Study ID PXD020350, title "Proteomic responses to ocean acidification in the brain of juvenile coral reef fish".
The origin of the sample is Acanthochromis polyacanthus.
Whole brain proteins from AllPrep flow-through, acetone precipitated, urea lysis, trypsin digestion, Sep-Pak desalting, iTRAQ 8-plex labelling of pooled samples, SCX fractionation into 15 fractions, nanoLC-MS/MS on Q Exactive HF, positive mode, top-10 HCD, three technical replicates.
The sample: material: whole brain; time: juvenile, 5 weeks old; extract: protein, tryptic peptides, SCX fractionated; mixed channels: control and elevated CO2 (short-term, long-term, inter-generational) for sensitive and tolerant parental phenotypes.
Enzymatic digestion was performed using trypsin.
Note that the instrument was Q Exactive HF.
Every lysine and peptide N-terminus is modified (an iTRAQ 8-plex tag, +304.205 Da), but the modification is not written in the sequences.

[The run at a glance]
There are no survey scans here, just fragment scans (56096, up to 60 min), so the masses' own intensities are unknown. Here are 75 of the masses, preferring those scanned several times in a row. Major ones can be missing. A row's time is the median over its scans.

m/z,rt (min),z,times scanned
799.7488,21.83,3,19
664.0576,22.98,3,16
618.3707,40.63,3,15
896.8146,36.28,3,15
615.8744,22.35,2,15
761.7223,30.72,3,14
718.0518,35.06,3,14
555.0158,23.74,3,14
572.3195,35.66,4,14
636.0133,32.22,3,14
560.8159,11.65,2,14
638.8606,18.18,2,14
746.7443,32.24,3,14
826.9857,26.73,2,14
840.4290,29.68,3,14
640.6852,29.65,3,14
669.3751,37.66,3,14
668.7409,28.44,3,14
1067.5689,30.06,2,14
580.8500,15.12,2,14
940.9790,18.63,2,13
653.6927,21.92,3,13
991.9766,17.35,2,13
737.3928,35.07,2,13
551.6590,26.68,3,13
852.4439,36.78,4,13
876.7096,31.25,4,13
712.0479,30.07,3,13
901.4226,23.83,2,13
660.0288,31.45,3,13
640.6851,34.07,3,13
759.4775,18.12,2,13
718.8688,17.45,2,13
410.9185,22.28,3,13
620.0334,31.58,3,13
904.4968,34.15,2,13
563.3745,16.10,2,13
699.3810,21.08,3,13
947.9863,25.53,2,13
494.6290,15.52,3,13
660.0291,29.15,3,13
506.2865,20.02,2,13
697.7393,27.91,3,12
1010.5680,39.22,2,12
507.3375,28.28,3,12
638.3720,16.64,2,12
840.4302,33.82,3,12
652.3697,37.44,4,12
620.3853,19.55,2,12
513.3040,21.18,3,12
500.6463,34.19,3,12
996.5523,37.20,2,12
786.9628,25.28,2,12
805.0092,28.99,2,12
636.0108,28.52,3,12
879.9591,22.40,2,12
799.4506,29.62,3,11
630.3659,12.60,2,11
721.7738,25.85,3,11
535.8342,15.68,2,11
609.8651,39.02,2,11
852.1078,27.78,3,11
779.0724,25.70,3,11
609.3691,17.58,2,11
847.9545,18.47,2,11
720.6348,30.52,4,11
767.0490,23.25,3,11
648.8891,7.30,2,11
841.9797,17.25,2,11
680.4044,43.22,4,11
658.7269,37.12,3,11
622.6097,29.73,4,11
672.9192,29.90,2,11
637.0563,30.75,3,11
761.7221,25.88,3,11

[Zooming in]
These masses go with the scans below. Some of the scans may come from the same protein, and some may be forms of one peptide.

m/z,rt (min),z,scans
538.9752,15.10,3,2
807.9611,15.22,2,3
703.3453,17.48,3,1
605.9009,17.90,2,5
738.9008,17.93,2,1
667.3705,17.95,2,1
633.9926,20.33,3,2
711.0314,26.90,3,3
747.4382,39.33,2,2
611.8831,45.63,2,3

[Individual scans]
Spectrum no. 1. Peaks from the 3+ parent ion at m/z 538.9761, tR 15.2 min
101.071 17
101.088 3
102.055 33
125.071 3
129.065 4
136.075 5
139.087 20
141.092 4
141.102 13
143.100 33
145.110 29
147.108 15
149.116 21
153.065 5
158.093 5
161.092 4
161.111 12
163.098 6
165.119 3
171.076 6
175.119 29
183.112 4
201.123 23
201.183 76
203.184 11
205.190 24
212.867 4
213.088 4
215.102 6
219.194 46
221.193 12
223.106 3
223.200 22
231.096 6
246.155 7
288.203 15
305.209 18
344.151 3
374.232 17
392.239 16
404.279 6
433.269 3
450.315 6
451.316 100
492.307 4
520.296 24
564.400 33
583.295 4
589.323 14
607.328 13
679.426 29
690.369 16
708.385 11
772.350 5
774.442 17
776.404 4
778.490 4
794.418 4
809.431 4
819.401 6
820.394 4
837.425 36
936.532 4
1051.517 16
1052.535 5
Potential peptides:
1) SQSTEVDIK [99%]
Protein: Si:dkeyp-77h1.4 (A0A3Q1EM74)
Fragment matches:
101.071 → Imm-Q
102.055 → Imm-E
305.209 → whole tag
392.239 → b1
451.316 → y1
492.307 → a2
520.296 → b2
564.400 → y2
589.323 → b3-H2O
607.328 → b3
679.426 → y3
690.369 → b4-H2O
708.385 → b4
778.490 → y4
809.431 → a5
819.401 → b5-H2O
820.394 → b5-NH3
837.425 → b5
1051.517 → b7

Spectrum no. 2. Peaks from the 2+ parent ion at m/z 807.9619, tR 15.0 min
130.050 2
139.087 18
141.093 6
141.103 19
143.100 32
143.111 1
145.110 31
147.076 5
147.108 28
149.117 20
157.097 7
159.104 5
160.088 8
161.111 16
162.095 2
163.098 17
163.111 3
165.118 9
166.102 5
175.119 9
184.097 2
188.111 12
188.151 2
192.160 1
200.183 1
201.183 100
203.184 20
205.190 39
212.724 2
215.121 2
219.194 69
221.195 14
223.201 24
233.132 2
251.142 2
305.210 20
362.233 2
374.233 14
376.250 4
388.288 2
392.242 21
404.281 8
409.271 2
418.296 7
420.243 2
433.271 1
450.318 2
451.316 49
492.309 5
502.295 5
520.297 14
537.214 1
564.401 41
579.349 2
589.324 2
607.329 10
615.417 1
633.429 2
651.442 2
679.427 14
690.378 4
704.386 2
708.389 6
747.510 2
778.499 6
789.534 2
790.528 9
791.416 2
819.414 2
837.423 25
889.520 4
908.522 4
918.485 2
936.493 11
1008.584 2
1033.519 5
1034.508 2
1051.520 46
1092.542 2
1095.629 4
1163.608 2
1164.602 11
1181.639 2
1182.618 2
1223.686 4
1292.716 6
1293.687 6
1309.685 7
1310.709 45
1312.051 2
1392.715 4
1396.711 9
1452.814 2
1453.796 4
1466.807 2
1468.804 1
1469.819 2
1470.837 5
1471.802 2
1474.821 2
Same neutral mass as scan 1, at another charge and at about the same time. Shared peaks include scan 1's b3, b4, b5, b7, y1, y2, y3 and y4.
Potential peptides:
1) SQSTEVDIK [99%]
Protein: Si:dkeyp-77h1.4 (A0A3Q1EM74)
Fragment matches:
305.210 → whole tag
392.242 → b1
451.316 → y1
492.309 → a2
502.295 → b2-H2O
520.297 → b2
564.401 → y2
589.324 → b3-H2O
607.329 → b3
679.427 → y3
690.378 → b4-H2O
708.389 → b4
778.499 → y4
819.414 → b5-H2O
837.423 → b5
889.520 → y5-H2O
918.485 → b6-H2O
936.493 → b6
1008.584 → y6
1033.519 → b7-H2O
1051.520 → b7
1095.629 → y7
1164.602 → b8
1223.686 → y8

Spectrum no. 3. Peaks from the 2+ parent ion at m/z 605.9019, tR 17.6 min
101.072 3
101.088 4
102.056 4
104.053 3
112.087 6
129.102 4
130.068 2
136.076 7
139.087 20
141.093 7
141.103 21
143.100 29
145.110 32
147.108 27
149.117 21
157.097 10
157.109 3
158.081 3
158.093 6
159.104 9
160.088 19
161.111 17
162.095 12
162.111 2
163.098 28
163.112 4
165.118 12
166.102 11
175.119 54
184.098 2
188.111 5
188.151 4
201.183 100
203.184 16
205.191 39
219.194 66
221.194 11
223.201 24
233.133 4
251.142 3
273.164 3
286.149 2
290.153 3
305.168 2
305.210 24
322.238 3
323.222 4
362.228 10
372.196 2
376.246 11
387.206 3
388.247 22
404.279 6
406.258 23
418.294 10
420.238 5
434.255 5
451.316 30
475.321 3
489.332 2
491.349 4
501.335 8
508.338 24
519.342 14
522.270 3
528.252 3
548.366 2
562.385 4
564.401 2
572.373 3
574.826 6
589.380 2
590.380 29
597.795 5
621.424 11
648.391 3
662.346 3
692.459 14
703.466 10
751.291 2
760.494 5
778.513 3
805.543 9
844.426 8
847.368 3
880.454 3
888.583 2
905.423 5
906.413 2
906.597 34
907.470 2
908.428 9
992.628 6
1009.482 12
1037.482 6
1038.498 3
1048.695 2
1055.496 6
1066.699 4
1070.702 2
Potential peptides: unassigned

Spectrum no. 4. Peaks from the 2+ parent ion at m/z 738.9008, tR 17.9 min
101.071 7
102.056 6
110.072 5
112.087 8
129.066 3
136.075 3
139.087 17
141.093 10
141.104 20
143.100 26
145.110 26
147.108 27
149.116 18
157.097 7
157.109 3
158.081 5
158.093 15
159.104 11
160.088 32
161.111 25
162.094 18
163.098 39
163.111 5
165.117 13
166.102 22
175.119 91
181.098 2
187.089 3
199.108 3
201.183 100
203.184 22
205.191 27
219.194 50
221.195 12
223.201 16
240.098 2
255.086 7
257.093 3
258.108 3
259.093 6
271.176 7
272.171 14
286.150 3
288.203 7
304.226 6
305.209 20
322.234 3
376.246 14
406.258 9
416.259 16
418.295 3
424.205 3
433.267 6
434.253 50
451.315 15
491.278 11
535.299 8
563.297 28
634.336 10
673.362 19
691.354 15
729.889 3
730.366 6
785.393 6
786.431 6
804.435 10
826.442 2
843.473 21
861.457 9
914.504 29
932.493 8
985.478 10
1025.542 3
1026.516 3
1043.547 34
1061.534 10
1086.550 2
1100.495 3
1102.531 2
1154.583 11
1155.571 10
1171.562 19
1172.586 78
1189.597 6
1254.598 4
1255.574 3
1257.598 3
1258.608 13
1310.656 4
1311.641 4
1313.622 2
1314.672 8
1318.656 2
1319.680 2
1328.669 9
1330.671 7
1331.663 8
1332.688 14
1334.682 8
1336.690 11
Potential peptides:
1) EEAGLGAEQLR [99%]
Protein: Bis(5'-nucleosyl)-tetraphosphatase [asymmetrical] (A0A3Q1EBD6)
Fragment matches:
101.071 → Imm-Q
102.056 → Imm-E
112.087 → Imm-R-NH3
157.109 → y1-H2O
158.093 → y1-NH3
175.119 → y1
240.098 → internal-EAG-H2O
258.108 → internal-EAG
271.176 → y2-NH3
288.203 → y2
305.209 → whole tag
406.258 → a1
416.259 → y3
434.253 → b1
535.299 → a2
563.297 → b2
634.336 → b3
673.362 → y6
691.354 → b4
729.889 → prec-H2O++
786.431 → y7
804.435 → b5
826.442 → y8-NH3
843.473 → y8
861.457 → b6
914.504 → y9
932.493 → b7
1025.542 → y10-H2O
1026.516 → y10-NH3
1043.547 → y10
1061.534 → b8
1172.586 → b9-NH3
1189.597 → b9

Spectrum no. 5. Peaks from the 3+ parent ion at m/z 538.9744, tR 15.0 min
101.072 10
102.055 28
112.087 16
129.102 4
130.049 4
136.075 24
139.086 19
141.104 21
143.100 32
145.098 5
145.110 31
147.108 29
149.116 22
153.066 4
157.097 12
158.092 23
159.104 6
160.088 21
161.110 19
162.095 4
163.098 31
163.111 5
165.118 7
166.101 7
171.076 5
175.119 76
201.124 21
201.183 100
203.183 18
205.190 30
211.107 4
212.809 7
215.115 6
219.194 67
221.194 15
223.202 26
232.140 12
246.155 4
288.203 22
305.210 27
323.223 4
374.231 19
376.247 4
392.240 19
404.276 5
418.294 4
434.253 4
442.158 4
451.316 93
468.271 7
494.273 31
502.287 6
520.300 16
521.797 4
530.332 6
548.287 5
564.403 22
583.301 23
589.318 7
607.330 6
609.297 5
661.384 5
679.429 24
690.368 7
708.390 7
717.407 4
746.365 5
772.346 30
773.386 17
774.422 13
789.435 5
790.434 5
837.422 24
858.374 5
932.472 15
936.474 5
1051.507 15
Same precursor as scan 1 and at about the same time. Recurring here: that scan's b2, b3, b4, b5, b7, y1, y2 and y3.
Potential peptides:
1) SQSTEVDIK [99%]
Protein: Si:dkeyp-77h1.4 (A0A3Q1EM74)
Fragment matches:
101.072 → Imm-Q
102.055 → Imm-E
305.210 → whole tag
392.240 → b1
451.316 → y1
502.287 → b2-H2O
520.300 → b2
564.403 → y2
589.318 → b3-H2O
607.330 → b3
679.429 → y3
690.368 → b4-H2O
708.390 → b4
837.422 → b5
1051.507 → b7

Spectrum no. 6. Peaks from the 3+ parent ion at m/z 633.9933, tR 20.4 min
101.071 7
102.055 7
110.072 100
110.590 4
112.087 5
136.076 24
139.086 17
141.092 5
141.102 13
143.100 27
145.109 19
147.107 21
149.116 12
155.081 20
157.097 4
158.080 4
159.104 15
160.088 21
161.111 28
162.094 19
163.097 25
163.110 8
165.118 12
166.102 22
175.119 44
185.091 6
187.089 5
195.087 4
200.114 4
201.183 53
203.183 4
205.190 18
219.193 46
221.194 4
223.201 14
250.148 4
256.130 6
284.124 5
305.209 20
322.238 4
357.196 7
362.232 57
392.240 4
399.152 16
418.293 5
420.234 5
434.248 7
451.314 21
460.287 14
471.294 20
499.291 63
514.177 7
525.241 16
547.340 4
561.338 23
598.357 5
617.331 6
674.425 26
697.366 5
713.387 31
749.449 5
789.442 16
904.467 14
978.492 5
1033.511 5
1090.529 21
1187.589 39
Potential peptides:
1) GHVDPGEDDLTTALR [99%]
Protein: Bis(5'-nucleosyl)-tetraphosphatase [asymmetrical] (A0A3Q1EBD6)
Fragment matches:
102.055 → Imm-E
110.072 → Imm-H
112.087 → Imm-R-NH3
155.081 → internal-PG
175.119 → y1
250.148 → b2++
284.124 → internal-PGE
305.209 → whole tag
357.196 → b4++
362.232 → b1
399.152 → internal-DPGE
460.287 → y4
471.294 → a2
499.291 → b2
514.177 → internal-PGEDD
561.338 → y5
598.357 → b3
674.425 → y6
713.387 → b4
789.442 → y7
904.467 → y8
978.492 → b7-H2O
1033.511 → y9
1090.529 → y10
1187.589 → y11

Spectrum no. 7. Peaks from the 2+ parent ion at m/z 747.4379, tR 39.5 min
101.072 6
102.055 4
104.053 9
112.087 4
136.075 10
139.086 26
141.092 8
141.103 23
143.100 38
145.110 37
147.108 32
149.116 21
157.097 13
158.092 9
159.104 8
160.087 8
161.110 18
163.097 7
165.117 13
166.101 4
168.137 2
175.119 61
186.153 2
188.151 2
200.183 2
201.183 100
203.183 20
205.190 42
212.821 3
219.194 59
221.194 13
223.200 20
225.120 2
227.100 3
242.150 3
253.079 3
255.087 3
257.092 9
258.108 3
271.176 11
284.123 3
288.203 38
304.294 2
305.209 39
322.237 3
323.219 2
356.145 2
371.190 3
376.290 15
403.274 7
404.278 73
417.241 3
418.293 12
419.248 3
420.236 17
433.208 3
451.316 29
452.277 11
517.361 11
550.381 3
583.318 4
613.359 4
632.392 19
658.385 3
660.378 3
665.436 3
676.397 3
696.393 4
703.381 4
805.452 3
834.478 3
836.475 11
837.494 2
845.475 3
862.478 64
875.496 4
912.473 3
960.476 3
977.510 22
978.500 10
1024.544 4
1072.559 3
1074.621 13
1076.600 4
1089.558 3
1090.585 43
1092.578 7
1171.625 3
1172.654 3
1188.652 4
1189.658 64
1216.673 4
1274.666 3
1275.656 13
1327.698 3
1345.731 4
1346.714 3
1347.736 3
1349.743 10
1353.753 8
Potential peptides:
1) VIDGFLQELR [99%]
Protein: Bis(5'-nucleosyl)-tetraphosphatase [asymmetrical] (A0A3Q1EBD6)
Fragment matches:
101.072 → Imm-Q
102.055 → Imm-E
112.087 → Imm-R-NH3
158.092 → y1-NH3
175.119 → y1
271.176 → y2-NH3
288.203 → y2
305.209 → whole tag
371.190 → internal-LQE
376.290 → a1
404.278 → b1
417.241 → y3
433.208 → internal-IDGF
517.361 → b2
632.392 → b3
658.385 → y5
805.452 → y6
836.475 → b5
862.478 → y7
960.476 → y8-NH3
977.510 → y8
1072.559 → y9-H2O
1090.585 → y9
1188.652 → b8-H2O
1189.658 → b8-NH3

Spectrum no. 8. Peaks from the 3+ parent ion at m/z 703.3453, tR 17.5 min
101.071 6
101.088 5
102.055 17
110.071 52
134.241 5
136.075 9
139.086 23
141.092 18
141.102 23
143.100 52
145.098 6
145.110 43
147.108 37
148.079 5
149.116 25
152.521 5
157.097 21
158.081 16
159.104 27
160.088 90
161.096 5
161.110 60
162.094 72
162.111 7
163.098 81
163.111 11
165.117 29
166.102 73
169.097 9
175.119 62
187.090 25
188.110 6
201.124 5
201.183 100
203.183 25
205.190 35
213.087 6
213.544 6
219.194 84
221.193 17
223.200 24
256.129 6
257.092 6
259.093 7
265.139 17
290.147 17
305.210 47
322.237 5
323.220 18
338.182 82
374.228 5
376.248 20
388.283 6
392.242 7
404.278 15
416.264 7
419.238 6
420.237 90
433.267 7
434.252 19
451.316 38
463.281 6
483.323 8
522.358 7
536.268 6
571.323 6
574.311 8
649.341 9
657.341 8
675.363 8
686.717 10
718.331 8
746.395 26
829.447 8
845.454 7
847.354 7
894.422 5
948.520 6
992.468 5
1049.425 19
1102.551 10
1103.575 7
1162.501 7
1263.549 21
Potential peptides:
1) DPGTAVTLSDEHQDYR [99%]
Protein: Bis(5'-nucleosyl)-tetraphosphatase [asymmetrical] (A0A3Q1EBD6)
Fragment matches:
101.071 → Imm-Q
102.055 → Imm-E
110.071 → Imm-H
136.075 → Imm-Y
175.119 → y1
256.129 → internal-PGT
305.210 → whole tag
338.182 → y2
392.242 → a1
420.237 → b1
574.311 → b3
657.341 → b4-H2O
675.363 → b4
718.331 → y5
746.395 → b5
845.454 → b6
847.354 → y6
1049.425 → y8
1162.501 → y9
1263.549 → y10

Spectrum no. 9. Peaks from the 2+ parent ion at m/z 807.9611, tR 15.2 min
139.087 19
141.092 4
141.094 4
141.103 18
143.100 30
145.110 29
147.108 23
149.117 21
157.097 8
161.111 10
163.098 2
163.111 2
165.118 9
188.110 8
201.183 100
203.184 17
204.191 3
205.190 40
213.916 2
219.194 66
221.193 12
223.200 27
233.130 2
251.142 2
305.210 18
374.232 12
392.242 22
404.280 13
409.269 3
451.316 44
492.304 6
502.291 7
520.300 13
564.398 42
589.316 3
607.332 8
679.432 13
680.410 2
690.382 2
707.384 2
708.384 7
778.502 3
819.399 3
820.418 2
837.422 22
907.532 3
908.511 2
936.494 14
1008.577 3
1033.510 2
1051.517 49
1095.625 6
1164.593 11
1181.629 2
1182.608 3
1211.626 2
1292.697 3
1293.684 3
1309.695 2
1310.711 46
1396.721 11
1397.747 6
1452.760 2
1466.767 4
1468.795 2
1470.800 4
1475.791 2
The same neutral mass as scan 1, at another charge and at about the same time. Shared peaks include scan 1's b3, b4, b5, b7, y1, y2, y3 and y4.
Potential peptides:
1) SQSTEVDIK [99%]
Protein: Si:dkeyp-77h1.4 (A0A3Q1EM74)
Fragment matches:
305.210 → whole tag
392.242 → b1
451.316 → y1
492.304 → a2
502.291 → b2-H2O
520.300 → b2
564.398 → y2
589.316 → b3-H2O
607.332 → b3
679.432 → y3
690.382 → b4-H2O
708.384 → b4
778.502 → y4
819.399 → b5-H2O
837.422 → b5
907.532 → y5
936.494 → b6
1008.577 → y6
1033.510 → b7-H2O
1051.517 → b7
1095.625 → y7
1164.593 → b8

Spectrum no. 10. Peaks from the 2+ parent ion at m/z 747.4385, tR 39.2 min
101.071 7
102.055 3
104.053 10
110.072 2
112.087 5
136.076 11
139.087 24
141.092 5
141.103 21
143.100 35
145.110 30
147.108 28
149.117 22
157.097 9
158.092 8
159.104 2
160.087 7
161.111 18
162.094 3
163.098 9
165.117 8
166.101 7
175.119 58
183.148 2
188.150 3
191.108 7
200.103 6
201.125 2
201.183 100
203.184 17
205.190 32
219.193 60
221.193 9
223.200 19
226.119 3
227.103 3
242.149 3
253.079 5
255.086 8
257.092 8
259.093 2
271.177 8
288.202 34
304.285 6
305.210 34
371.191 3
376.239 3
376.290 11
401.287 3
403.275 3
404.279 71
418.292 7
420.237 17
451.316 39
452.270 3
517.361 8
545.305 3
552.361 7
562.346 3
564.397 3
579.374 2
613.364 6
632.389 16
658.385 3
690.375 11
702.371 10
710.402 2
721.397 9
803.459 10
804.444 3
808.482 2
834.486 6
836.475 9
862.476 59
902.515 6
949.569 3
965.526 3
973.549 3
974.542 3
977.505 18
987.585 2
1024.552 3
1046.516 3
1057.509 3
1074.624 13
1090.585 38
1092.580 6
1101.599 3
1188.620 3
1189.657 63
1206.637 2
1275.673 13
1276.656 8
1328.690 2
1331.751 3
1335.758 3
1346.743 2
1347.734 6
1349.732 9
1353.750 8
Same precursor as scan 7 and at about the same time. Shared peaks include that scan's b3, b5, y1, y2, y5, y7, y8 and y9.
Potential peptides:
1) VIDGFLQELR [90%]
Protein: Bis(5'-nucleosyl)-tetraphosphatase [asymmetrical] (A0A3Q1EBD6)
Fragment matches:
101.071 → Imm-Q
102.055 → Imm-E
112.087 → Imm-R-NH3
158.092 → y1-NH3
175.119 → y1
271.177 → y2-NH3
288.202 → y2
305.210 → whole tag
371.191 → internal-LQE
376.290 → a1
404.279 → b1
517.361 → b2
545.305 → y4
632.389 → b3
658.385 → y5
808.482 → a5
836.475 → b5
862.476 → y7
949.569 → b6
977.505 → y8
1090.585 → y9
1189.657 → b8-NH3

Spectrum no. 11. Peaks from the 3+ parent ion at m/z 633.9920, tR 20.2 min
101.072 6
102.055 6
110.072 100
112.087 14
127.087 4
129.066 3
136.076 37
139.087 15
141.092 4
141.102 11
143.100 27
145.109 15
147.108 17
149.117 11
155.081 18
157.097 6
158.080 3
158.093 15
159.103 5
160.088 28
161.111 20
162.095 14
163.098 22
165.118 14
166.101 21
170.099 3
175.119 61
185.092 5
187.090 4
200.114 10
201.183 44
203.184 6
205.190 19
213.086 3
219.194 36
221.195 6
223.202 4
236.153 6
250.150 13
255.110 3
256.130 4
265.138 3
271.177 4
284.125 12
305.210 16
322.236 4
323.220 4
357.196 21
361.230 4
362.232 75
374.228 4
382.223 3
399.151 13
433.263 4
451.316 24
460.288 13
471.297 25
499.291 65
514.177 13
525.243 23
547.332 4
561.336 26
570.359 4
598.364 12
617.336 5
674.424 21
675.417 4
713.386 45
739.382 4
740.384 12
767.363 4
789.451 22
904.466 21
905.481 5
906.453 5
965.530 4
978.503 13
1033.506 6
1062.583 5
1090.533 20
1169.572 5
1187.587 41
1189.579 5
Same precursor as scan 6 and at about the same time. The peaks in common include that scan's y4, y5, y6, y7, y8, y9, y10 and y11.
Potential peptides:
1) GHVDPGEDDLTTALR [99%]
Protein: Bis(5'-nucleosyl)-tetraphosphatase [asymmetrical] (A0A3Q1EBD6)
Fragment matches:
102.055 → Imm-E
110.072 → Imm-H
112.087 → Imm-R-NH3
127.087 → internal-PG-CO
155.081 → internal-PG
158.093 → y1-NH3
175.119 → y1
185.092 → internal-DP-CO
213.086 → internal-DP
250.150 → b2++
271.177 → y2-NH3
284.125 → internal-PGE
305.210 → whole tag
357.196 → b4++
362.232 → b1
399.151 → internal-DPGE
460.288 → y4
471.297 → a2
499.291 → b2
514.177 → internal-PGEDD
561.336 → y5
570.359 → a3
598.364 → b3
674.424 → y6
713.386 → b4
789.451 → y7
904.466 → y8
978.503 → b7-H2O
1033.506 → y9
1090.533 → y10
1169.572 → y11-H2O
1187.587 → y11

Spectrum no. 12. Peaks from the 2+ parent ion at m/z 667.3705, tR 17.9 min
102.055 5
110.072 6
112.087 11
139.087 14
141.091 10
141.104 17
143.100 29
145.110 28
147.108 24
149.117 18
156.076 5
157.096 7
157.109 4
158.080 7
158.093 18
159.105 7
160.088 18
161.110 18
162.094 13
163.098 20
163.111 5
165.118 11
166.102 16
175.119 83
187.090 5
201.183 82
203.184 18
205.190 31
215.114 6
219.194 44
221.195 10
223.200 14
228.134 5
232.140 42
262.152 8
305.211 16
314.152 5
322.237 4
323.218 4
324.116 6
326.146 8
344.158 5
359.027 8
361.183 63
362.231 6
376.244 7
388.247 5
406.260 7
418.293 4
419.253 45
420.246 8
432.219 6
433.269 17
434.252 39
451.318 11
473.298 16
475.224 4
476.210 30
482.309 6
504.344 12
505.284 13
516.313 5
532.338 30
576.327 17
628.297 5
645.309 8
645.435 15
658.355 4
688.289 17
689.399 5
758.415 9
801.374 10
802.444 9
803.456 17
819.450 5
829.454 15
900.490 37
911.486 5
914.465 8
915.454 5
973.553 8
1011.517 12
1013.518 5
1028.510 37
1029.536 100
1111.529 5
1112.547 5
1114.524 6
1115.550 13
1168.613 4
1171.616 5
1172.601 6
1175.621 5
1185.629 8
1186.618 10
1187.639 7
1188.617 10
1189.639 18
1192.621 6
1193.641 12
Potential peptides:
1) EAAINVAEGR [99%]
Protein: Stomatin-like protein 2, mitochondrial (A0A3Q1EC22)
Fragment matches:
102.055 → Imm-E
112.087 → Imm-R-NH3
157.109 → y1-H2O
158.093 → y1-NH3
175.119 → y1
215.114 → y2-NH3
232.140 → y2
305.211 → whole tag
344.158 → y3-NH3
361.183 → y3
406.260 → a1
432.219 → y4
434.252 → b1
576.327 → b3
628.297 → y6-NH3
758.415 → y7
803.456 → b5
829.454 → y8
900.490 → y9
973.553 → b7

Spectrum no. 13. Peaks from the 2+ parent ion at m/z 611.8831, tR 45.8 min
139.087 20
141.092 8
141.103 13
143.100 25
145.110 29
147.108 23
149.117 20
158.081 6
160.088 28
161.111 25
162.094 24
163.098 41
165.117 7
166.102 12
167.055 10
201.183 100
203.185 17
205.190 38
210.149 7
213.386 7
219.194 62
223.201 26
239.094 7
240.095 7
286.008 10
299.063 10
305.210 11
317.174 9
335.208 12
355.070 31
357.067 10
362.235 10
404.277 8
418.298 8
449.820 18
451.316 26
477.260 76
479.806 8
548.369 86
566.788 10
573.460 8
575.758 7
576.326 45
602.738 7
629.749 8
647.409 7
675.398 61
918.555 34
Potential peptides: unidentified

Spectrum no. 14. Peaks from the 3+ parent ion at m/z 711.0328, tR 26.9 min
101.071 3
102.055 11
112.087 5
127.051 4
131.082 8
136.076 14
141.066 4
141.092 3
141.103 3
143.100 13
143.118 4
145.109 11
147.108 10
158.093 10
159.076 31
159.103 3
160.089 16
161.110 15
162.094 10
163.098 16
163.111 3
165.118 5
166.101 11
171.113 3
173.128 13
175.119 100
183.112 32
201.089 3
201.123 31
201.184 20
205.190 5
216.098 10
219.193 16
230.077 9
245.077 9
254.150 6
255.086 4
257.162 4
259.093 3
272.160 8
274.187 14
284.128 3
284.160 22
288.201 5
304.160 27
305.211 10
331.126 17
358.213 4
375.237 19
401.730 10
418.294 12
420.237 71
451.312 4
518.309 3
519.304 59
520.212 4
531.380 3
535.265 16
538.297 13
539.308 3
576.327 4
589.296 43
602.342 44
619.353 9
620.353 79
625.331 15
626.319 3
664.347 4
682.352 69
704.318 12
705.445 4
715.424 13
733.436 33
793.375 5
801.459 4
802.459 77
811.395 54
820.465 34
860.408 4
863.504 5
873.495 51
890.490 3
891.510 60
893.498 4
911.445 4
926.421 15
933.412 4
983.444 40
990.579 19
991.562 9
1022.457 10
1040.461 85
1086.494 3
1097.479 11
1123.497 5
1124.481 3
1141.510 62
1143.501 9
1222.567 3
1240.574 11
Potential peptides:
1) DVTLSAVTGGDEGSYTVR [99%]
Protein: Si:dkeyp-77h1.4 (A0A3Q1EM74)
Fragment matches:
102.055 → Imm-E
112.087 → Imm-R-NH3
131.082 → internal-SA-CO
136.076 → Imm-Y
141.066 → internal-SA-H2O
143.118 → internal-AV-CO
158.093 → y1-NH3
159.076 → internal-SA
171.113 → internal-AV
173.128 → internal-VT-CO
175.119 → y1
183.112 → internal-VT-H2O
201.123 → internal-VT
216.098 → internal-TGG
230.077 → internal-GGD
245.077 → internal-DE
254.150 → internal-LSA-H2O
257.162 → y2-NH3
272.160 → internal-LSA
274.187 → y2
304.160 → y5-H2O++
305.211 → whole tag
331.126 → internal-TGGD
358.213 → y3-NH3
375.237 → y3
420.237 → b1
519.304 → b2
538.297 → y4
602.342 → b3-H2O
620.353 → b3
625.331 → y5
664.347 → y6-H2O
682.352 → y6
705.445 → a4
715.424 → b4-H2O
733.436 → b4
793.375 → y7-H2O
802.459 → b5-H2O
811.395 → y7
820.465 → b5
873.495 → b6-H2O
891.510 → b6
926.421 → y8
983.444 → y9
990.579 → b7
1022.457 → y10-H2O
1040.461 → y10
1123.497 → y11-H2O
1124.481 → y11-NH3
1141.510 → y11
1222.567 → y12-H2O
1240.574 → y12

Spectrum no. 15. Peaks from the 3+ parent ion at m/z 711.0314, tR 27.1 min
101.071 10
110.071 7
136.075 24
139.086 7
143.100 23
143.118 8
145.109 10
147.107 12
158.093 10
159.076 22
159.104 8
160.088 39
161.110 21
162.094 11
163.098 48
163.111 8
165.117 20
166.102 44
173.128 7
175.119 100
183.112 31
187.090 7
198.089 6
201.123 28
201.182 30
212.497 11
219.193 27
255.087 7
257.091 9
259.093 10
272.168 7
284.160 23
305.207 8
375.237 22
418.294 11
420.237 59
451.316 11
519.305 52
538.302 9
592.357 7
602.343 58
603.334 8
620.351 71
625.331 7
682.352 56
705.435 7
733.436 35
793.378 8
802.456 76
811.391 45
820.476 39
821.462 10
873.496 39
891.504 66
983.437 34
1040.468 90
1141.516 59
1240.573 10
Same precursor as scan 14 and at about the same time. The peaks in common include that scan's y4, y5, y6, y7, y9, y10, y11 and y12.
Potential peptides:
1) DVTLSAVTGGDEGSYTVR [99%]
Protein: Si:dkeyp-77h1.4 (A0A3Q1EM74)
Fragment matches:
136.075 → Imm-Y
158.093 → y1-NH3
159.076 → internal-SA
173.128 → internal-VT-CO
175.119 → y1
183.112 → internal-VT-H2O
201.123 → internal-VT
375.237 → y3
420.237 → b1
519.305 → b2
538.302 → y4
592.357 → a3
602.343 → b3-H2O
620.351 → b3
625.331 → y5
682.352 → y6
733.436 → b4
793.378 → y7-H2O
802.456 → b5-H2O
811.391 → y7
820.476 → b5
873.496 → b6-H2O
891.504 → b6
983.437 → y9
1040.468 → y10
1141.516 → y11
1240.573 → y12

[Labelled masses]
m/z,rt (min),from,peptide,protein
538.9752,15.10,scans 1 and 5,SQSTEVDIK,Si:dkeyp-77h1.4 (A0A3Q1EM74)
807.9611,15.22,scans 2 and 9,SQSTEVDIK,Si:dkeyp-77h1.4 (A0A3Q1EM74)
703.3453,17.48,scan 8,DPGTAVTLSDEHQDYR,Bis(5'-nucleosyl)-tetraphosphatase [asymmetrical] (A0A3Q1EBD6)
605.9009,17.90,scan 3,unassigned,-
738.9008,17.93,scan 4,EEAGLGAEQLR,Bis(5'-nucleosyl)-tetraphosphatase [asymmetrical] (A0A3Q1EBD6)
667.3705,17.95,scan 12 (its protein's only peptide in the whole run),EAAINVAEGR,"Stomatin-like protein 2, mitochondrial (A0A3Q1EC22) (rests on one peptide)"
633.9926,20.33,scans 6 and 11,GHVDPGEDDLTTALR,Bis(5'-nucleosyl)-tetraphosphatase [asymmetrical] (A0A3Q1EBD6)
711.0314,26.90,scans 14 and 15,DVTLSAVTGGDEGSYTVR,Si:dkeyp-77h1.4 (A0A3Q1EM74)
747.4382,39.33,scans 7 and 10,VIDGFLQELR,Bis(5'-nucleosyl)-tetraphosphatase [asymmetrical] (A0A3Q1EBD6)
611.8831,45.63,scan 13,unassigned,-

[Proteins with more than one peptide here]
- Scans 1, 2, 5, 9, 14 and 15: 2 peptides of Si:dkeyp-77h1.4 (A0A3Q1EM74). These scans cover residues 167-184 and 371-379 of its 642 residues.
- Scans 4, 6, 7, 8, 10 and 11: 4 peptides of Bis(5'-nucleosyl)-tetraphosphatase [asymmetrical] (A0A3Q1EBD6). These scans cover residues 43-57, 61-81 and 100-115 of its 149 residues.